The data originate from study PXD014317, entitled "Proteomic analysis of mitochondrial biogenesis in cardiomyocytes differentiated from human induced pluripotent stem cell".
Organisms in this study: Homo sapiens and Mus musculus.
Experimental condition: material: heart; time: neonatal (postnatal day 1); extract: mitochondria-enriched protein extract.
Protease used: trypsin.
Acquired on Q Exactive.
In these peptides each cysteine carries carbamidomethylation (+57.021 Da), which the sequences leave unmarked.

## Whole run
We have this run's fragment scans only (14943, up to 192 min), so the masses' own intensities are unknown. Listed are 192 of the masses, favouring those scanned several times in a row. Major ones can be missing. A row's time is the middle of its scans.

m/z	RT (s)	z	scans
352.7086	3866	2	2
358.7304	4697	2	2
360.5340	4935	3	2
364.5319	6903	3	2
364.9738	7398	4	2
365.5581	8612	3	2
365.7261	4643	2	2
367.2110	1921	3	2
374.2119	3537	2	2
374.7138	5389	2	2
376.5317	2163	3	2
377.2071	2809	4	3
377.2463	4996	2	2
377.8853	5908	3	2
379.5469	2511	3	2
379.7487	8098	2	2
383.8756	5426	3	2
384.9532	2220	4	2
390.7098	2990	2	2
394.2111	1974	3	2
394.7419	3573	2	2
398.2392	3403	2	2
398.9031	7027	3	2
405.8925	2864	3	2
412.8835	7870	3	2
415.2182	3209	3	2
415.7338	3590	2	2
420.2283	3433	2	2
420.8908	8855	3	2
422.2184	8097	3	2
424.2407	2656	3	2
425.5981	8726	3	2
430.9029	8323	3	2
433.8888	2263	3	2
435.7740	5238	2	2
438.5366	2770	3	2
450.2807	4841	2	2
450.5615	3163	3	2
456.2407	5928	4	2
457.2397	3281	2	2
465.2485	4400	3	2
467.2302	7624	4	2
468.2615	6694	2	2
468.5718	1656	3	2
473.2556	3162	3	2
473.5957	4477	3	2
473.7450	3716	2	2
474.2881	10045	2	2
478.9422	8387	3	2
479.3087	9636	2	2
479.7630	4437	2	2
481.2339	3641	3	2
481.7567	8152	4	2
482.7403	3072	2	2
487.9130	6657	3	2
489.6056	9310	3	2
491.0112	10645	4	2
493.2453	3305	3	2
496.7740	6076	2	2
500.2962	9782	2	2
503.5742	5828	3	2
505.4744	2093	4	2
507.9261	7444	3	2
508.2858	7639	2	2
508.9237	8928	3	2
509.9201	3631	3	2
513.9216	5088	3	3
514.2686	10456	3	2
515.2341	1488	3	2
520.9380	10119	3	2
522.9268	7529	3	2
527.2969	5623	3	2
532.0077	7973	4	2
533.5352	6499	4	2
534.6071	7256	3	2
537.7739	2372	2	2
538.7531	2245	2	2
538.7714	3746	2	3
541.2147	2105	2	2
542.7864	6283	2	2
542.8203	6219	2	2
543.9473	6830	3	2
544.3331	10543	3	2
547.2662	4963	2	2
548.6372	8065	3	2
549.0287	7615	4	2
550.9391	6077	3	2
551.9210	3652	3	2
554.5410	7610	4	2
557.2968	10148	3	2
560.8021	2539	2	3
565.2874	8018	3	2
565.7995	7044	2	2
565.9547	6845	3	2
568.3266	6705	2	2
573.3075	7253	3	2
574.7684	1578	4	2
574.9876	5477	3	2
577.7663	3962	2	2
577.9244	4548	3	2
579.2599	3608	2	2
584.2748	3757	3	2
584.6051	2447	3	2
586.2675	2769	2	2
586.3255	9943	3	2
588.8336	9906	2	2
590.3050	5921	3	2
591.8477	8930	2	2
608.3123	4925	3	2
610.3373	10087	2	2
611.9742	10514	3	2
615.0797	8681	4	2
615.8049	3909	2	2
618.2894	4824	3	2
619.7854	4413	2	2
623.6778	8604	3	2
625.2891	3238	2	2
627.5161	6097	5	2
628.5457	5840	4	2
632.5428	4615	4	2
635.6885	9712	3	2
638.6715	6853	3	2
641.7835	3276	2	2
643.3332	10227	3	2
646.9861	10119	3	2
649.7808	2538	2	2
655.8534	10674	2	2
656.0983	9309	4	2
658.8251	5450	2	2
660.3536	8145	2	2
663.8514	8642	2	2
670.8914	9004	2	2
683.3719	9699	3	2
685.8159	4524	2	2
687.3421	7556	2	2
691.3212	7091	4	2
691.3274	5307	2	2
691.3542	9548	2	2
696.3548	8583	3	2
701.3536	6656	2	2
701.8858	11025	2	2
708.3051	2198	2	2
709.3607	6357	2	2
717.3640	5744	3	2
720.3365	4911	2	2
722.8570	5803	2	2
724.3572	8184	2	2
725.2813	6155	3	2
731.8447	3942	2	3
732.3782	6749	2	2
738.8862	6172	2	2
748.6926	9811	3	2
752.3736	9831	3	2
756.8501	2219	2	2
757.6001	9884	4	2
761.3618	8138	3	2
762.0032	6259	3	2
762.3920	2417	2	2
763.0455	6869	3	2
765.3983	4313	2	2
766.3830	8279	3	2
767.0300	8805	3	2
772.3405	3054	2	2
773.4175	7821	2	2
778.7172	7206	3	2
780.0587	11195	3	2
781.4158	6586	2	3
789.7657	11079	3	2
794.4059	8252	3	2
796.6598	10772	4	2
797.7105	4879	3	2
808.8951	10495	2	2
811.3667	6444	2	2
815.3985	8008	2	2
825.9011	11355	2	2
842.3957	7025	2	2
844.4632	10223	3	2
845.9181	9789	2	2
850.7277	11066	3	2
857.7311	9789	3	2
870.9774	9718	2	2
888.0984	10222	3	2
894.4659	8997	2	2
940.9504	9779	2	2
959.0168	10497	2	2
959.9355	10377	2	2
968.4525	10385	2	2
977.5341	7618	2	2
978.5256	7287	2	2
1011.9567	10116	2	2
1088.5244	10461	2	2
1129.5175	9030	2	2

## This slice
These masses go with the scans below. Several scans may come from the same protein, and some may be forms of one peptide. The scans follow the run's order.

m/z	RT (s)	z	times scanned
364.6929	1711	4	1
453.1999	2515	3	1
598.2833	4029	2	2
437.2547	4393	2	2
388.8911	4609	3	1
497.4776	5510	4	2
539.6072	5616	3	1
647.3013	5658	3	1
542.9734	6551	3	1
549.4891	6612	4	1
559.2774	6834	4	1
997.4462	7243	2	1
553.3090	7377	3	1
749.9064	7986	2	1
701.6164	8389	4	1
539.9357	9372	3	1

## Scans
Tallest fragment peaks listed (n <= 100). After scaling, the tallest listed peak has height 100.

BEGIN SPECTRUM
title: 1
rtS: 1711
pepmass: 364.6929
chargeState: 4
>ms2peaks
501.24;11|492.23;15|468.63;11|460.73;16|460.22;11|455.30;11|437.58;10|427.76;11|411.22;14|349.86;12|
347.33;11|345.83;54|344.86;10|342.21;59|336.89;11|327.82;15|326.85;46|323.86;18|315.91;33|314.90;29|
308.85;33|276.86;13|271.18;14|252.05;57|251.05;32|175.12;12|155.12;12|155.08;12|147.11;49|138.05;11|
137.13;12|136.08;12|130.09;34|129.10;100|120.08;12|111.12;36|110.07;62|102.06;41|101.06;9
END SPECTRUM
Marked peaks: y1 +K 147.11 | y3 +YT 411.22 | y8 2+ 501.24 | b3 +KAA 271.18 | b4 +A 342.21 | b5 +L 455.30 | y1-H2O 129.10 | y1-NH3 130.09 | y8-H2O 2+ 492.23 | imm(E) 102.06 | imm(Y) 136.08
Rank 1: KAAALEAM[Oxidation]KDYTK, probability 0.90
Source protein: Stress-induced-phosphoprotein 1 (Stip1, Q60864)

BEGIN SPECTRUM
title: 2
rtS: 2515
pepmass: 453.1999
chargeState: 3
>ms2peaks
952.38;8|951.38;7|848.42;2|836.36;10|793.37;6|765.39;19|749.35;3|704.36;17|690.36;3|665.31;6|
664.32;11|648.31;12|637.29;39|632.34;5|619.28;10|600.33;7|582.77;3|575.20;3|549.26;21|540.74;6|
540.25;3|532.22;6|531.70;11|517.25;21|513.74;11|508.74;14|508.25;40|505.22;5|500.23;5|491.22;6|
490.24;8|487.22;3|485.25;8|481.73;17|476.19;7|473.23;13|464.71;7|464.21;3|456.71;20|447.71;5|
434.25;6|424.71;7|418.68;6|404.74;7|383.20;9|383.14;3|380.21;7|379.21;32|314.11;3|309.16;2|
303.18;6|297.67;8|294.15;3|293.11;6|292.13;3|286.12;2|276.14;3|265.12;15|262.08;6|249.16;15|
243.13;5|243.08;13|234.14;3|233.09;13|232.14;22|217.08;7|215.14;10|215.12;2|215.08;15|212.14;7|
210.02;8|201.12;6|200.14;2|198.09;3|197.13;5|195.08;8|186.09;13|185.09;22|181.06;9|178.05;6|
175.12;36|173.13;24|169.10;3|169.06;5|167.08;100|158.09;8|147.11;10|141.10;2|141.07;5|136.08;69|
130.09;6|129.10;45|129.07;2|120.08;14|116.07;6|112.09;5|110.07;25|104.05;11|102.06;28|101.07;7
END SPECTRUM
Marked peaks: y1 +R 175.12 | y2 +G 232.14 | y3 +F 379.21 | y4 +E 508.25 | y5 +E 637.29 | y6 +K 765.39 | y6 2+ 383.20 | y7 2+ +M[Oxidation] 456.71 | y8 2+ +N 513.74 | y9 2+ +A 549.26 | y1-NH3 158.09 | y2-NH3 215.12 | y4-H2O 490.24 | y4-NH3 491.22 | y5-H2O 619.28 | y7-CH4SO 848.42 | y7-CH4SO 2+ 424.71 | y7-H2O 2+ 447.71 | y8-CH4SO 2+ 481.73 | y8-NH3 2+ 505.22 | y9-CH4SO 2+ 517.25 | y9-H2O 2+ 540.25 | y9-NH3 2+ 540.74 | b2-H2O 243.08 | b3-H2O 314.11 | b5-H2O 575.20 | a1 102.06 | a2 233.09 | imm(M) 104.05 | imm(R-NH3) 112.09 | imm(F) 120.08
Rank 1: EMANM[Oxidation]KEEFGR, probability 0.99
Source protein: Myosin-6 (Myh6, Q02566)

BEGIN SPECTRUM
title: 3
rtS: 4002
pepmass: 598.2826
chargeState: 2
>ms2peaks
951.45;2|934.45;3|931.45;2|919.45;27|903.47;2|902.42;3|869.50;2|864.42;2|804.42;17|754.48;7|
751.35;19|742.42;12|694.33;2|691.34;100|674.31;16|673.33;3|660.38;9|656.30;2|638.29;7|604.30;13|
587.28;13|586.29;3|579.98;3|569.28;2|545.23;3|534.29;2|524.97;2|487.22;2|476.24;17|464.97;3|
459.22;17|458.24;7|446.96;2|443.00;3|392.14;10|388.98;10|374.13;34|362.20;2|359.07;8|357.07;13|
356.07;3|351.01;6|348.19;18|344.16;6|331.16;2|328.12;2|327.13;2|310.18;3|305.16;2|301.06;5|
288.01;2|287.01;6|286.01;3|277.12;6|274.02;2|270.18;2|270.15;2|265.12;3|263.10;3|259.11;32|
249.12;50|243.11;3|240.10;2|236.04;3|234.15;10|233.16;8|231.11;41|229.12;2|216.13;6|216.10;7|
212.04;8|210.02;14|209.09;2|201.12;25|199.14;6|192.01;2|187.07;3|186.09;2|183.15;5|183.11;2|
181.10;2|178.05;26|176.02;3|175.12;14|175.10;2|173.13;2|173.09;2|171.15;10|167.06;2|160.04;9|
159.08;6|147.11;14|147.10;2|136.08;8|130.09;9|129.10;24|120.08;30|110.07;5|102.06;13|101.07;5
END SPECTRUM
Marked peaks: y1 +K 147.11 | y2 +S 234.15 | y3 +N 348.19 | y4 +Q 476.24 | y5 +Q 604.30 | y6 +S 691.34 | y7 +I 804.42 | y8 +D 919.45 | b2 +EF 277.12 | b3 +D 392.14 | y1-H2O 129.10 | y1-NH3 130.09 | y2-H2O 216.13 | y3-NH3 331.16 | y4-H2O 458.24 | y4-NH3 459.22 | y5-H2O 586.29 | y5-NH3 587.28 | y6-H2O 673.33 | y6-NH3 674.31 | y8-NH3 902.42 | b2-H2O 259.11 | b3-H2O 374.13 | b4-H2O 487.22 | a1 102.06 | a2 249.12 | IS-CO internal 173.13 | IS-H2O internal 183.11 | IS internal 201.12 | SQ internal 216.10 | DI internal 229.12 | QN internal 243.11 | FD internal 263.10 | SQQ internal 344.16 | imm(Q) 101.07 | imm(F) 120.08
Rank 1: EFDISQQNSK, probability 0.99
Source protein: Myosin-6 (Myh6, Q02566)

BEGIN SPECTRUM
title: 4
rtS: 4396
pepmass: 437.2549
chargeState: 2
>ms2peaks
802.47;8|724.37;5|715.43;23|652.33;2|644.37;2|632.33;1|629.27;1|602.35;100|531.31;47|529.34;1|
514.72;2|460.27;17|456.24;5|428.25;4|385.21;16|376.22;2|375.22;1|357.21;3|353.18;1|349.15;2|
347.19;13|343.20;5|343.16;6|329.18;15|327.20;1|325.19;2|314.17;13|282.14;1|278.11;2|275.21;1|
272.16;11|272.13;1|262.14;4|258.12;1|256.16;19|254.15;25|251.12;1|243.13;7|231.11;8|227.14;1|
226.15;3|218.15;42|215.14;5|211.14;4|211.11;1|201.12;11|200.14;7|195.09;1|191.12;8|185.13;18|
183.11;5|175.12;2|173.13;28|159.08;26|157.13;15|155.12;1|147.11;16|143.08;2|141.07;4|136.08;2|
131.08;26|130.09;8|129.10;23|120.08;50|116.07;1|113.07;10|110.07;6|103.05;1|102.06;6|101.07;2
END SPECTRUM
Marked peaks: y1 +K 147.11 | y2 +A 218.15 | y3 +E 347.19 | y4 +L 460.27 | y5 +A 531.31 | y6 +A 602.35 | y7 +I 715.43 | y8 +S 802.47 | b2 +AS 159.08 | b3 +I 272.16 | b4 +A 343.20 | y1-H2O 129.10 | y1-NH3 130.09 | y2-H2O 200.14 | y2-NH3 201.12 | y3-H2O 329.18 | b2-H2O 141.07 | b3-H2O 254.15 | b4-H2O 325.19 | a2 131.08 | parent-H2O 2+ 428.25 | AA internal 143.08 | IA-CO internal 157.13 | IA internal 185.13 | LE-CO internal 215.14 | LE internal 243.13 | IAA internal 256.16 | ALE internal 314.17 | AALE internal 385.21 | imm(E) 102.06
Rank 1: ASIAALEAK, probability 0.99
Source protein: Myosin-9 (Myh9, Q8VDD5)

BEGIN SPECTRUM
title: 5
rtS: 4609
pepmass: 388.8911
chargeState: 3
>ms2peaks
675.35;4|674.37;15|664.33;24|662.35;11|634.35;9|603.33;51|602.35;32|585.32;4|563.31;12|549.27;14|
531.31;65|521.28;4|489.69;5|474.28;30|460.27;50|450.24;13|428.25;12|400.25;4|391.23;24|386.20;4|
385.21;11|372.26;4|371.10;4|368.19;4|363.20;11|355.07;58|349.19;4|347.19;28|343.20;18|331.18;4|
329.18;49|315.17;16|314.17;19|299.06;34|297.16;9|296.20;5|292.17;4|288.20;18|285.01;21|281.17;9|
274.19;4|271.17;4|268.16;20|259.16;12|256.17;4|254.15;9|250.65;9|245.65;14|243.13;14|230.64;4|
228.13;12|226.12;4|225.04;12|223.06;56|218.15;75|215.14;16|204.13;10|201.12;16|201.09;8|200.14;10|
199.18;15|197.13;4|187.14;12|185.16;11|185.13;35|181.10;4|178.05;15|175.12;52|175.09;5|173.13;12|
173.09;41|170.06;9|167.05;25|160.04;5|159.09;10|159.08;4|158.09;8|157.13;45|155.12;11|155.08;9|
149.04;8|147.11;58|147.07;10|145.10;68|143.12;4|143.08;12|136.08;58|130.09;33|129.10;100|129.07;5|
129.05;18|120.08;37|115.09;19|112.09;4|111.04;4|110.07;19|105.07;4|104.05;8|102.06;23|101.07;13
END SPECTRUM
Compared with scan 4, this peptide measures about 291.16 Da heavier. Recurring here: scan 4's y1, y2, y3, y4, y5 and y6. Moved by the same mass: that scan's b2 to 450.24 (b4 here), b3 to 563.31 (b5 here), b4 to 634.35 (b6 here).
Marked peaks: y1 +K 147.11 | y2 +A 218.15 | y3 +E 347.19 | y4 +L 460.27 | y4 2+ 230.64 | y5 +A 531.31 | y6 +A 602.35 | b2 +YK 292.17 | b3 +A 363.20 | b4 +S 450.24 | b5 +I 563.31 | b6 +A 634.35 | y1-H2O 129.10 | y1-NH3 130.09 | y2-H2O 200.14 | y2-NH3 201.12 | y3-H2O 329.18 | y6-NH3 585.32 | y9-H2O 2+ 428.25 | IAA internal 256.17 | ALE internal 314.17 | AALE internal 385.21 | KASI internal 400.25 | imm(E) 102.06 | imm(Y) 136.08
Rank 1: YKASIAALEAK, probability 0.99
Source protein: Myosin-9 (Myh9, Q8VDD5)

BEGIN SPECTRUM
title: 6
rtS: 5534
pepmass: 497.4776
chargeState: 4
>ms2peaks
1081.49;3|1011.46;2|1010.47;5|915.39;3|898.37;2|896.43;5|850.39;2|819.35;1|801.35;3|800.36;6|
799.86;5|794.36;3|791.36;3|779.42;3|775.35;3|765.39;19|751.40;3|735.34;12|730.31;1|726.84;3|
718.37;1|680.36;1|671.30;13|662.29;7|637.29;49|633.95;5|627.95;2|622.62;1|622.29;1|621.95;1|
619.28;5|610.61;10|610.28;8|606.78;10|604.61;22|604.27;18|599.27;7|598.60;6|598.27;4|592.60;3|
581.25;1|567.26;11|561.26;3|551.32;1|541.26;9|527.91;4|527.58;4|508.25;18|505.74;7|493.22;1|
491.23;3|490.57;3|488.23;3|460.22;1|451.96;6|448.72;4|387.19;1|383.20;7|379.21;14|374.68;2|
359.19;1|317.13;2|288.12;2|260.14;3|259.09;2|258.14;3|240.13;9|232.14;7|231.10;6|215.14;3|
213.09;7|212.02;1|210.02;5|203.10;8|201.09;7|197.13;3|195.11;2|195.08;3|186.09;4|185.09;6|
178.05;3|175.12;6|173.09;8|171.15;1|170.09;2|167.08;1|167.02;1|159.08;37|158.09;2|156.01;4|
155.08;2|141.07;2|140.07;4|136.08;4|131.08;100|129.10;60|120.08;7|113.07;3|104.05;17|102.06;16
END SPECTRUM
Relative to scan 2, the neutral mass is about 629.30 Da heavier. Recurring here: scan 2's y1, y2, y3, y4, y5, y6 and y6 2+.
Marked peaks: y1 +R 175.12 | y2 +G 232.14 | y3 +F 379.21 | y4 +E 508.25 | y5 +E 637.29 | y6 +K 765.39 | y6 2+ 383.20 | y7 +M 896.43 | y7 2+ 448.72 | y8 +N 1010.47 | y8 2+ 505.74 | y9 2+ +A 541.26 | y10 2+ +M 606.78 | y11 2+ +E 671.30 | y12 2+ +K 735.34 | y12 3+ 490.57 | y13 2+ +E 799.86 | y14 2+ +T 850.39 | y14 3+ 567.26 | y15 3+ +E 610.28 | y16 3+ +A 633.95 | b2 +SA 159.08 | b3 +E 288.12 | b7 775.35 | y1-NH3 158.09 | y5-H2O 619.28 | y6-NH3 2+ 374.68 | y10-NH3 2+ 598.27 | y11-H2O 2+ 662.29 | y12-NH3 2+ 726.84 | y13-NH3 2+ 791.36 | b2-H2O 141.07 | b16-NH3 2+ 898.37 | a2 131.08 | parent-NH3 4+ 493.22 | AE-CO internal 173.09 | AN internal 186.09 | AE internal 201.09 | ET-CO internal 203.10 | ET-H2O internal 213.09 | ET internal 231.10 | EK-H2O internal 240.13 | EK internal 258.14 | EE internal 259.09 | MK internal 260.14 | MAN internal 317.13 | TEK internal 359.19 | EKE internal 387.19 | KEMA internal 460.22 | ETEK internal 488.23 | imm(E) 102.06 | imm(M) 104.05 | imm(F) 120.08 | y15 3+ isotope 610.61 | y13 2+ isotope 800.36
Rank 1: SAETEKEMANMKEEFGR, probability 0.99
Source protein: Myosin-6 (Myh6, Q02566)

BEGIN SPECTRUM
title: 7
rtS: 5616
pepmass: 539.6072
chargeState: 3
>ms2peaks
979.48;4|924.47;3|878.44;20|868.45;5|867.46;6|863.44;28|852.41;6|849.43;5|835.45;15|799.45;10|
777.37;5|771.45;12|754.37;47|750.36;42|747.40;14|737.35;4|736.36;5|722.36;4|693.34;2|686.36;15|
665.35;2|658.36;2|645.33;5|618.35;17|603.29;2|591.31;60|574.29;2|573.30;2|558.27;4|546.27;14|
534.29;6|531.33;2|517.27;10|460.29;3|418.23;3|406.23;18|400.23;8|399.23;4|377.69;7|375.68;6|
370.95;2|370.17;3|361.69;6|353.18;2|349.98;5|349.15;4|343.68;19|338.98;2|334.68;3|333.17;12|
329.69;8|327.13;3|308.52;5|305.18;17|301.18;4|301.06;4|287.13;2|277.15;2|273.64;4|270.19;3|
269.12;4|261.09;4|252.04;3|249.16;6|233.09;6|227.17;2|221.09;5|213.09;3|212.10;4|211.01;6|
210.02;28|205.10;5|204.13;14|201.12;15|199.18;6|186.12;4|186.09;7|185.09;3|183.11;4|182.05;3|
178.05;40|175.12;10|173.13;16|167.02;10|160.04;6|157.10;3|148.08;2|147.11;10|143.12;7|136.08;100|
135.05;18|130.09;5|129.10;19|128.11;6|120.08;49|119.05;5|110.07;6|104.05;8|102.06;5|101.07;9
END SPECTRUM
Marked peaks: y1 +K 147.11 | y2 +G 204.13 | y3 +T 305.18 | y4 +T 406.23 | y5 +Q 534.29 | y6 +G 591.31 | y7 +Y 754.37 | y7 2+ 377.69 | y8 +L 867.46 | y9 +G 924.47 | b2 +LR 270.19 | b3 +E 399.23 | b4 +M[Oxidation] 546.27 | b4 2+ 273.64 | b5 +F 693.34 | b6 +G 750.36 | b6 2+ 375.68 | b7 +L 863.44 | y1-H2O 129.10 | y1-NH3 130.09 | y2-H2O 186.12 | y6-H2O 573.30 | y7-H2O 736.36 | y7-NH3 737.35 | b6-CH4SO 686.36 | b7-CH4SO 799.45 | a6 722.36 | a7 835.45 | GQ internal 186.09 | FG internal 205.10 | YG internal 221.09 | LY-CO internal 249.16 | GQT-H2O internal 269.12 | LY internal 277.15 | GQT internal 287.13 | YGQ internal 349.15 | imm(Q) 101.07 | imm(E) 102.06 | imm(M) 104.05 | imm(F) 120.08 | imm(Y) 136.08
Rank 1: LREM[Oxidation]FGLYGQTTGK, probability 0.99
Source protein: Small COPII coat GTPase SAR1B (Sar1b, Q9CQC9)

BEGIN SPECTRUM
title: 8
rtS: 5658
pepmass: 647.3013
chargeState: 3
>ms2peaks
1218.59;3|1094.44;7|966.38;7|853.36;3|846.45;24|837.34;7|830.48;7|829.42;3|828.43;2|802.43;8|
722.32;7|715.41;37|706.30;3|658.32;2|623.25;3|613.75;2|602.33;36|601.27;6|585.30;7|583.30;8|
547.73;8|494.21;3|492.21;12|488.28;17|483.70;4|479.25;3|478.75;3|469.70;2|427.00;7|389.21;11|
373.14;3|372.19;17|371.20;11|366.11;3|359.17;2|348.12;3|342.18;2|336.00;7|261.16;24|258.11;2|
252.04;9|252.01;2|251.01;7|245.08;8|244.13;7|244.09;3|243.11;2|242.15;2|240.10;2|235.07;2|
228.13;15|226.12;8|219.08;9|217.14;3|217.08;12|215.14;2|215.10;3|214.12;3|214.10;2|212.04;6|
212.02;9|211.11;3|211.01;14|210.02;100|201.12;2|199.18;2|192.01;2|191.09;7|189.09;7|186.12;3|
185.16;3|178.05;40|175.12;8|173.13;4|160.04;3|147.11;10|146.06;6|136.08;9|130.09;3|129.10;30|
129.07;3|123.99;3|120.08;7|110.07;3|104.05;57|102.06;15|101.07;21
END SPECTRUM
Marked peaks: y1 +K 147.11 | y2 +N 261.16 | y3 +Q 389.21 | y4 +V 488.28 | y5 +N 602.33 | y6 +L 715.41 | y7 +M 846.45 | y10 +DEQ 1218.59 | b2 +MS 219.08 | b3 +M[Oxidation] 366.11 | b4 +K 494.21 | b5 +E 623.25 | b6 +V 722.32 | b7 +D 837.34 | b8 +E 966.38 | b8 2+ 483.70 | b9 +Q 1094.44 | b9 2+ 547.73 | y1-H2O 129.10 | y1-NH3 130.09 | y2-NH3 244.13 | y3-H2O 371.20 | y3-NH3 372.19 | y5-NH3 585.30 | y7-NH3 829.42 | y8-NH3 2+ 479.25 | y10-NH3 2+ 601.27 | b6-CH4SO 658.32 | a2 191.09 | NV-CO internal 186.12 | NV internal 214.12 | VD internal 215.10 | DE-CO internal 217.08 | LN internal 228.13 | SM[Oxidation] internal 235.07 | EQ-H2O internal 240.10 | QN internal 243.11 | DE internal 245.08 | EQ internal 258.11 | NVQ internal 342.18 | MLN internal 359.17 | DEQ internal 373.14 | SM[Oxidation]KE internal 492.21 | imm(Q) 101.07 | imm(E) 102.06 | imm(M) 104.05
Rank 1: MSM[Oxidation]KEVDEQMLNVQNK, probability 0.80 / M[Oxidation]SMKEVDEQMLNVQNK, probability 0.20
The doubt is over which residue is modified.
Source protein: Tubulin beta-5 chain (Tubb5, P99024) (or a close relative)

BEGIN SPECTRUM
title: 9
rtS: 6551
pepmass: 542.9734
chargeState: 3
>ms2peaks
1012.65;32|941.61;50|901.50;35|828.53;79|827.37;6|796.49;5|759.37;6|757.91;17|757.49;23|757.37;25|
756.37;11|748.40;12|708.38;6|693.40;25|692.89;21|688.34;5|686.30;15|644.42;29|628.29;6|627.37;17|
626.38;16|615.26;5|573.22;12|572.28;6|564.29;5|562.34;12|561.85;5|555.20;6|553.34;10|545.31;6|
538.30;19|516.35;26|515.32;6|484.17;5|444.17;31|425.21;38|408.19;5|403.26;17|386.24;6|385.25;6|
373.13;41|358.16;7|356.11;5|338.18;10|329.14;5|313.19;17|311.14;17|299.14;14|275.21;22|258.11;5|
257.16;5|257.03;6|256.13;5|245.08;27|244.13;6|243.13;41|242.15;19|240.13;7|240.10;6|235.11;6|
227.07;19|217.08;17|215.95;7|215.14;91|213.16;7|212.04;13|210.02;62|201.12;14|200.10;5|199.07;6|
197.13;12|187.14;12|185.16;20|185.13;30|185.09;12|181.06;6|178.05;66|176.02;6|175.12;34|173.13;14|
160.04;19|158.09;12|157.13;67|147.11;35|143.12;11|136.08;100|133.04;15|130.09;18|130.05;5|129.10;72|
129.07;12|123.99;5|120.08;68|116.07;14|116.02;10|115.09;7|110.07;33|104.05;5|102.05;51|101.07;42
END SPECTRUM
Marked peaks: y1 +K 147.11 | y2 +K 275.21 | y3 +Q 403.26 | y4 +L 516.35 | y6 +IQ 757.49 | y7 +A 828.53 | y8 +L 941.61 | y9 +A 1012.65 | y12 2+ +DEQ 692.89 | b2 +IE 243.13 | b3 +D 358.16 | b5 +EQ 615.26 | b6 +A 686.30 | y1-H2O 129.10 | y1-NH3 130.09 | y3-H2O 385.25 | y3-NH3 386.24 | y5-NH3 627.37 | y10-NH3 2+ 562.34 | y13-H2O 2+ 748.40 | a2 215.14 | EQA-H2O internal 311.14 | QAL internal 313.19 | EQA internal 329.14 | DEQ internal 373.13 | DEQA internal 444.17 | imm(Q) 101.07 | imm(E) 102.05 | y12 2+ isotope 693.40
Rank 1: IEDEQALAIQLQKK, probability 0.50 / IEDEQALALQLQKK, probability 0.50
These differ only by I and L, which have the same mass.
Source protein: Myosin-6 (Myh6, Q02566) (or a close relative)

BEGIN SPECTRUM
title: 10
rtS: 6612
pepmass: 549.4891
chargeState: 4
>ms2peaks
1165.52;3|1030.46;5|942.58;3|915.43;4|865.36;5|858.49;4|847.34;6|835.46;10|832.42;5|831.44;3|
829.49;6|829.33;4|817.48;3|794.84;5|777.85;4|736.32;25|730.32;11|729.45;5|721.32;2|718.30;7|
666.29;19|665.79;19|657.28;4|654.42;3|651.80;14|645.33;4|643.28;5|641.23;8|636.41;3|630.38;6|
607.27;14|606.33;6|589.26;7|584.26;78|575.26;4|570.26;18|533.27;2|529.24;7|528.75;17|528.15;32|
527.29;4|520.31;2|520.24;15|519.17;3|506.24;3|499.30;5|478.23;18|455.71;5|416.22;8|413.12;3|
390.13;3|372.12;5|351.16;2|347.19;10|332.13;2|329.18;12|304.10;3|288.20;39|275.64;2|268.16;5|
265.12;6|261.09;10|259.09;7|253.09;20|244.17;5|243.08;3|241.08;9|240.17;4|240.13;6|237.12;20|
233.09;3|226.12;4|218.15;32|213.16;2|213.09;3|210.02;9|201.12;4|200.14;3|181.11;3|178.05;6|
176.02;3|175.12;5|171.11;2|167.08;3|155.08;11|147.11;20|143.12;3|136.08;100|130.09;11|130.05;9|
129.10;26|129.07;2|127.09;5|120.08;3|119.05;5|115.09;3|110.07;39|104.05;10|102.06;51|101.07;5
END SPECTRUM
Marked peaks: y1 +K 147.11 | y2 +A 218.15 | y3 +E 347.19 | y4 +M 478.23 | y5 +E 607.27 | y6 +E 736.32 | y7 +E 865.36 | y11 2+ 721.32 | y12 2+ +L 777.85 | b2 +HD 253.09 | b3 +C 413.12 | b4 +D 528.15 | b5 +L 641.23 | b7 2+ +LR 455.71 | b8 2+ +E 520.24 | b9 2+ +Q 584.26 | b10 2+ +Y 665.79 | b11 2+ +E 730.32 | b12 2+ +E 794.84 | y1-H2O 129.10 | y1-NH3 130.09 | y2-H2O 200.14 | y2-NH3 201.12 | y3-H2O 329.18 | y5-H2O 589.26 | y6-H2O 718.30 | y7-H2O 847.34 | b9-H2O 2+ 575.26 | b10-NH3 2+ 657.28 | EM-CO internal 233.09 | EE-H2O internal 241.08 | EM-H2O internal 243.08 | EE internal 259.09 | EM internal 261.09 | MEA internal 332.13 | EEM-H2O internal 372.12 | EEM internal 390.13 | EEEM internal 519.17 | LREQ internal 527.29 | imm(Q) 101.07 | imm(E) 102.06 | imm(M) 104.05 | imm(H) 110.07 | imm(Y) 136.08 | b10 2+ isotope 666.29
Rank 1: HDCDLLREQYEEEMEAK, probability 0.99
Source protein: Myosin-6 (Myh6, Q02566)

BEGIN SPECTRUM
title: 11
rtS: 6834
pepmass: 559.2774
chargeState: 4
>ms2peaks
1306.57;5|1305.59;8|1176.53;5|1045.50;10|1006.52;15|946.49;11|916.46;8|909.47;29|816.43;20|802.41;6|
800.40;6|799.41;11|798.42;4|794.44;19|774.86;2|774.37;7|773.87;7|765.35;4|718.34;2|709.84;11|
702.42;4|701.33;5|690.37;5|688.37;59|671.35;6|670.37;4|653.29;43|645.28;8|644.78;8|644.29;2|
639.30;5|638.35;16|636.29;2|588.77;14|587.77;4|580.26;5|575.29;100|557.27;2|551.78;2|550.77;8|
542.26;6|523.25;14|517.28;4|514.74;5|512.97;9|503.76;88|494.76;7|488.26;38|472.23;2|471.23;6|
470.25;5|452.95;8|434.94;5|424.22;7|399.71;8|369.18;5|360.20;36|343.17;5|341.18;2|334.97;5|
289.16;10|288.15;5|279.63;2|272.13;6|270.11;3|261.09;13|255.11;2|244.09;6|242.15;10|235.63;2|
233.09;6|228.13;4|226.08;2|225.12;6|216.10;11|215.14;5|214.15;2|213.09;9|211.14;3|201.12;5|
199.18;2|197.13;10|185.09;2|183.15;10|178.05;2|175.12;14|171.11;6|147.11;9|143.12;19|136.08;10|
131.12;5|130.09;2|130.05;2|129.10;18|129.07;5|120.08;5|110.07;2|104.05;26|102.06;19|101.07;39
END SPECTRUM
Marked peaks: y1 +R 175.12 | y2 +N 289.16 | y3 +A 360.20 | y4 +Q 488.26 | y5 +S 575.29 | y5 2+ 288.15 | y6 +L 688.37 | y7 +Q 816.43 | b2 2+ +KK 129.10 | b3 3+ +M 130.09 | b4 +E 517.28 | b7 +GDL 802.41 | b8 +N 916.46 | b9 +E 1045.50 | b9 2+ 523.25 | b10 +M 1176.53 | b10 2+ 588.77 | b11 +E 1305.59 | b11 2+ 653.29 | b12 2+ +I 709.84 | b13 2+ +Q 773.87 | y2-NH3 272.13 | y3-NH3 343.17 | y4-H2O 470.25 | y4-NH3 471.23 | y5-NH3 2+ 279.63 | y6-H2O 670.37 | y6-NH3 671.35 | y7-H2O 798.42 | y7-NH3 799.41 | y7-H2O 2+ 399.71 | b5-NH3 557.27 | b9-NH3 2+ 514.74 | b10-NH3 2+ 580.26 | b11-H2O 2+ 644.29 | b11-NH3 2+ 644.78 | b12-NH3 2+ 701.33 | b13-NH3 2+ 765.35 | LS internal 201.12 | IQ-CO internal 214.15 | SQ internal 216.10 | NE-H2O internal 226.08 | LN internal 228.13 | ME-CO internal 233.09 | IQ internal 242.15 | NE internal 244.09 | ME internal 261.09 | imm(Q) 101.07 | imm(E) 102.06 | imm(M) 104.05 | b11-NH3 2+ isotope 645.28 | b13 2+ isotope 774.37
Rank 1: KKMEGDLNEMEIQLSQANR, probability 0.99
Source protein: Myosin-6 (Myh6, Q02566)

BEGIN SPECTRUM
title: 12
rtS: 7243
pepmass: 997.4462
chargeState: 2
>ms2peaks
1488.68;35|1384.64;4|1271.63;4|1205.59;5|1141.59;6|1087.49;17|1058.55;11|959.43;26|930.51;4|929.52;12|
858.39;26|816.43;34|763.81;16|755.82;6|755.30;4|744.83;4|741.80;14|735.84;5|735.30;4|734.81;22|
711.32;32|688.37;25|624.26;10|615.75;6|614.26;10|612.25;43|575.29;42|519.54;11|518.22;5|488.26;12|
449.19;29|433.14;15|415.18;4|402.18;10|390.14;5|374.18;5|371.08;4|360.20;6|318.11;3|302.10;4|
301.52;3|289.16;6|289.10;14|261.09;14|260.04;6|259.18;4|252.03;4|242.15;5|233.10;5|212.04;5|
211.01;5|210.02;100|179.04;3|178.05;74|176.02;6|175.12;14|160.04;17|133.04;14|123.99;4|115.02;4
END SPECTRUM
Compared with scan 11, this peptide measures about 240.20 Da lighter. Shared peaks include that scan's y1, y2, y3, y4, y5, y6 and y7.
Marked peaks: y1 +R 175.12 | y2 +N 289.16 | y3 +A 360.20 | y4 +Q 488.26 | y5 +S 575.29 | y6 +L 688.37 | y7 +Q 816.43 | y8 +I 929.52 | y9 +E 1058.55 | y10 +M[Oxidation] 1205.59 | b2 +ME 261.09 | b3 +G 318.11 | b4 +D 433.14 | y10-CH4SO 1141.59 | a2 233.10 | EGD internal 302.10 | EGDL internal 415.18 | M[Oxidation]EIQ internal 518.22
Rank 1: MEGDLNEM[Oxidation]EIQLSQANR, probability 0.99
Source protein: Myosin-6 (Myh6, Q02566)

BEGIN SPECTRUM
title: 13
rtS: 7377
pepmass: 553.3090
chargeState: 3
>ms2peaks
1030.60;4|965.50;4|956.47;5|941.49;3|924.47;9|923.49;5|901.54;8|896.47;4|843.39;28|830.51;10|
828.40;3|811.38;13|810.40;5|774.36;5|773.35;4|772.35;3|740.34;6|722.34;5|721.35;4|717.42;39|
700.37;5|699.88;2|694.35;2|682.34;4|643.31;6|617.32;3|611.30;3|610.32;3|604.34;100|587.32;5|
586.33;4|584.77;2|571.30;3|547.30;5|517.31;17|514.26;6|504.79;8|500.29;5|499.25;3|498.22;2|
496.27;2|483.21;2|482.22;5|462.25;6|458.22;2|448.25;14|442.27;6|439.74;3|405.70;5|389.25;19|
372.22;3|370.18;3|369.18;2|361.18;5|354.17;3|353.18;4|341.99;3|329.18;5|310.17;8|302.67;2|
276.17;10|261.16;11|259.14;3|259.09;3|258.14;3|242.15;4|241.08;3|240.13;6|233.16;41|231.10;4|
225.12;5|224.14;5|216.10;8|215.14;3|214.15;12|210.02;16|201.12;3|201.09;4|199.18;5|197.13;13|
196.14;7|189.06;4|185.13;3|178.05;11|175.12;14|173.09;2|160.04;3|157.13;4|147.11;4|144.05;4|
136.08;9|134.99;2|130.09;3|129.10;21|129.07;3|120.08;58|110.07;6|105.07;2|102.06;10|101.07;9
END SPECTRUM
Marked peaks: y1 +R 175.12 | y2 +T 276.17 | y3 +L 389.25 | y4 +Q 517.31 | y5 +S 604.34 | y5 2+ 302.67 | y6 +I 717.42 | y7 +L 830.51 | y8 +A 901.54 | b2 +QL 242.15 | b8 941.49 | b10 2+ +IS 571.30 | y2-NH3 259.14 | y3-NH3 372.22 | y5-H2O 586.33 | y12-H2O 2+ 699.88 | y12-NH3 2+ 700.37 | b2-H2O 224.14 | b2-NH3 225.12 | b3-H2O 353.18 | b3-NH3 354.17 | b4-H2O 482.22 | b5-H2O 610.32 | b5-NH3 611.30 | b6-NH3 740.34 | b6-H2O 2+ 370.18 | b7-H2O 810.40 | b7-NH3 811.38 | b7-H2O 2+ 405.70 | b8-H2O 923.49 | b8-NH3 924.47 | b8-H2O 2+ 462.25 | a1 101.07 | a2 214.15 | parent-H2O 3+ 547.30 | AL-CO internal 157.13 | EA-CO internal 173.09 | AL internal 185.13 | LT-H2O internal 197.13 | EA internal 201.09 | IS internal 201.12 | LT internal 215.14 | SQ internal 216.10 | EE-CO internal 231.10 | EK-H2O internal 240.13 | EE-H2O internal 241.08 | EK internal 258.14 | EE internal 259.09 | KEA internal 329.18 | KEAL internal 442.27 | EKEA internal 458.22 | imm(E) 102.06
Rank 1: QLEEKEALISQLTR, probability 0.99
Source protein: Myosin-6 (Myh6, Q02566)

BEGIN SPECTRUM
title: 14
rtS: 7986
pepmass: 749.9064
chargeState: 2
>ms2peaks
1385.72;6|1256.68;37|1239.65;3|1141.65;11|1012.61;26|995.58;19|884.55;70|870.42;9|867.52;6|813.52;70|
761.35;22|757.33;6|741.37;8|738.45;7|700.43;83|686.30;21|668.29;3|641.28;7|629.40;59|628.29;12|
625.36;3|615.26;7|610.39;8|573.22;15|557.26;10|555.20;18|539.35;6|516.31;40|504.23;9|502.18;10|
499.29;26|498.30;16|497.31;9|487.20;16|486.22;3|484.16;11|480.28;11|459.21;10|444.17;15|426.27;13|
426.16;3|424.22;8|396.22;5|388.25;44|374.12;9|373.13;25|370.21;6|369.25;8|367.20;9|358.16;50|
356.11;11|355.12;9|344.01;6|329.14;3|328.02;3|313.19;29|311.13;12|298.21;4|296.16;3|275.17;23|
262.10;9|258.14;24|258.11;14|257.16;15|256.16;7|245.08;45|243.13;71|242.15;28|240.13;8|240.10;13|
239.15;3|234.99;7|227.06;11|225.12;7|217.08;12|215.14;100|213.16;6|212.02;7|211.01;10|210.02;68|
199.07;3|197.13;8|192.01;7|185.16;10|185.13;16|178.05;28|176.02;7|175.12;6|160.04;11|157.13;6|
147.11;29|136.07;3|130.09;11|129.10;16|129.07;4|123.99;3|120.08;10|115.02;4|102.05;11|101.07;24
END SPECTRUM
Marked peaks: y1 +K 147.11 | y2 +Q 275.17 | y3 +L 388.25 | y4 +Q 516.31 | y5 +I 629.40 | y6 +A 700.43 | y7 +L 813.52 | y8 +A 884.55 | y9 +Q 1012.61 | y10 +E 1141.65 | y11 +D 1256.68 | y12 +E 1385.72 | b2 +IE 243.13 | b3 +D 358.16 | b4 +E 487.20 | b5 +Q 615.26 | b6 +A 686.30 | b8 +LA 870.42 | y1-H2O 129.10 | y1-NH3 130.09 | y2-H2O 257.16 | y2-NH3 258.14 | y4-H2O 498.30 | y4-NH3 499.29 | y9-NH3 995.58 | y11-NH3 1239.65 | b2-H2O 225.12 | b6-H2O 668.29 | a2 215.14 | a4 459.21 | AL-CO internal 157.13 | AL internal 185.13 | ED-CO internal 217.08 | ED-H2O internal 227.06 | EQ-H2O internal 240.10 | IQ internal 242.15 | ED internal 245.08 | ALA internal 256.16 | EQ internal 258.11 | LAI internal 298.21 | EQA-H2O internal 311.13 | QAL internal 313.19 | EQA internal 329.14 | DEQ-H2O internal 355.12 | ALAI internal 369.25 | QLQ internal 370.21 | DEQ internal 373.13 | LAIQ internal 426.27 | DEQA internal 444.17 | EDEQ internal 502.18 | imm(Q) 101.07 | imm(E) 102.05
Rank 1: IEDEQALAIQLQK, probability 0.50 / IEDEQALALQLQK, probability 0.50
These differ only by I and L, which have the same mass.
Source protein: Myosin-6 (Myh6, Q02566) (or a close relative)

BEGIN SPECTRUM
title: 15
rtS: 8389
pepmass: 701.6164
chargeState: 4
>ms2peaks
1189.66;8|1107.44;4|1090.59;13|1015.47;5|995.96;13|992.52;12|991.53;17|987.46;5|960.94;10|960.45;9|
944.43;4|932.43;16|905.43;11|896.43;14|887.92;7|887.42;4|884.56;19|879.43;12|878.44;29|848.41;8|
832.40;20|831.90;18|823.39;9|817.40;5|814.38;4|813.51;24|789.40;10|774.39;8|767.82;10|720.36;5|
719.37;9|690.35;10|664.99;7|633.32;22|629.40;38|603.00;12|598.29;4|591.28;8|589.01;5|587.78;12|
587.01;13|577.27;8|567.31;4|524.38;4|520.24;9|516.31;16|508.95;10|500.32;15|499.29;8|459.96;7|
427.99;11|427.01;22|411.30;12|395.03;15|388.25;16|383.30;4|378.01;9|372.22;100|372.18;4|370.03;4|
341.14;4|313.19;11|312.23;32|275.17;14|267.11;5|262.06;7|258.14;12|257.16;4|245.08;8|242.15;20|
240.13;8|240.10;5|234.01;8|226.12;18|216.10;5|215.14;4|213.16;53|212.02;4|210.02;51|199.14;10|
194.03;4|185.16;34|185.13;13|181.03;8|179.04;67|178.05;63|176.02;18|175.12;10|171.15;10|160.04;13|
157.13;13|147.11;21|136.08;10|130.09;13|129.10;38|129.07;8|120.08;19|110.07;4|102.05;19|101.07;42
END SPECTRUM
Marked peaks: y1 +K 147.11 | y2 +Q 275.17 | y3 +L 388.25 | y4 +Q 516.31 | y5 +L 629.40 | y7 +LA 813.51 | y8 +A 884.56 | b2 +KE 258.14 | b4 +FD 520.24 | b5 +I 633.32 | b6 +S 720.36 | b7 +Q 848.41 | b13 2+ 774.39 | b14 2+ +D 831.90 | b16 2+ +EQ 960.45 | b17 2+ +A 995.96 | y1-H2O 129.10 | y1-NH3 130.09 | y2-H2O 257.16 | y4-NH3 499.29 | b2-H2O 240.13 | b14-NH3 2+ 823.39 | b15-H2O 2+ 887.42 | b17-NH3 2+ 987.46 | QAL internal 313.19 | imm(Q) 101.07 | imm(E) 102.05 | imm(F) 120.08 | b14 2+ isotope 832.40 | b15-H2O 2+ isotope 887.92
Rank 1: KEFDISQQNSKIEDEQALALQLQK, probability 0.99
Source protein: Myosin-6 (Myh6, Q02566)

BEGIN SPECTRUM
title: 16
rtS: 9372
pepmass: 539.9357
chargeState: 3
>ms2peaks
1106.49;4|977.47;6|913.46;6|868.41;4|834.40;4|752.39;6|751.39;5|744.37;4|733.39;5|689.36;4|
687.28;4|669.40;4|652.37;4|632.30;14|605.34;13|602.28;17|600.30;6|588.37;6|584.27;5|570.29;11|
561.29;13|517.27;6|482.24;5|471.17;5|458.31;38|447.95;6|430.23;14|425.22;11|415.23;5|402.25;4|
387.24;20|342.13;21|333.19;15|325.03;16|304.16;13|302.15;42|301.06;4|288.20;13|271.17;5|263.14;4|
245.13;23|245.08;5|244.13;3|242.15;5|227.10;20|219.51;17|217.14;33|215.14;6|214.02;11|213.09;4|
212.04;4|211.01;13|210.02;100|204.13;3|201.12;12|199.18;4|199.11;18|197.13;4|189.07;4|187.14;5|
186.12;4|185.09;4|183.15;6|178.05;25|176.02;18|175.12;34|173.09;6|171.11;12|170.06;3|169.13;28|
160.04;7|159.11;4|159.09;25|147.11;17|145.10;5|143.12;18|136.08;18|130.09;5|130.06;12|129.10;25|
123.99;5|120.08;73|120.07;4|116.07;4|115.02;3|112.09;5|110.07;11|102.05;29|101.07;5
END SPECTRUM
Marked peaks: y1 +R 175.12 | y2 +L 288.20 | y4 +GL 458.31 | y5 +M[Oxidation] 605.34 | y6 +Q 733.39 | y8 +DE 977.47 | y9 +E 1106.49 | y10 2+ +P 602.28 | b2 +IM 245.13 | b3 +G 302.15 | b4 +I 415.23 | y2-NH3 271.17 | y6-CH4SO 669.40 | y10-CH4SO 2+ 570.29 | a2 217.14 | a4 387.24 | PED internal 342.13 | PEDE internal 471.17 | imm(Q) 101.07 | imm(E) 102.05 | imm(R-NH3) 112.09
Rank 1: IMGIPEDEQM[Oxidation]GLLR, probability 0.99
Source protein: Myosin-9 (Myh9, Q8VDD5)

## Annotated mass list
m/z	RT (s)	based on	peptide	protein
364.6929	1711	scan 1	KAAALEAM[Oxidation]KDYTK	Stip1
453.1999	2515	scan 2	EMANM[Oxidation]KEEFGR	Myh6
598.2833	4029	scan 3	EFDISQQNSK	Myh6
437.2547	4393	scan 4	ASIAALEAK	Myh9
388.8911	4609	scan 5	YKASIAALEAK	Myh9
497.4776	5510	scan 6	SAETEKEMANMKEEFGR	Myh6
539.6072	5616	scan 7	LREM[Oxidation]FGLYGQTTGK	Sar1b
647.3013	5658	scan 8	MSM[Oxidation]KEVDEQMLNVQNK (site uncertain)	Tubb5 (or a close relative)
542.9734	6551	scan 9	IEDEQALAIQLQKK (I or L uncertain)	Myh6 (or a close relative)
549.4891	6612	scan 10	HDCDLLREQYEEEMEAK	Myh6
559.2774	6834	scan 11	KKMEGDLNEMEIQLSQANR	Myh6
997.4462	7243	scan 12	MEGDLNEM[Oxidation]EIQLSQANR	Myh6
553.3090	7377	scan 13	QLEEKEALISQLTR	Myh6
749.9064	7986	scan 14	IEDEQALAIQLQK (I or L uncertain)	Myh6 (or a close relative)
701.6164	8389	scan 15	KEFDISQQNSKIEDEQALALQLQK	Myh6
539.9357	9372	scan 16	IMGIPEDEQM[Oxidation]GLLR	Myh9

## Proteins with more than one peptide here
- Scans 2, 3, 6, 9, 10, 11, 12, 13, 14 and 15: 10 peptides of Myosin-6 (Myh6, Q02566). These scans cover residues 844-860, 1085-1109, 1292-1305, 1340-1356 and 1618-1636 of its 1938 residues. 2 of the peptides could also come from a close relative.
- Scans 4, 5 and 16: 3 peptides of Myosin-9 (Myh9, Q8VDD5). These scans cover residues 328-341 and 1805-1815 of its 1960 residues.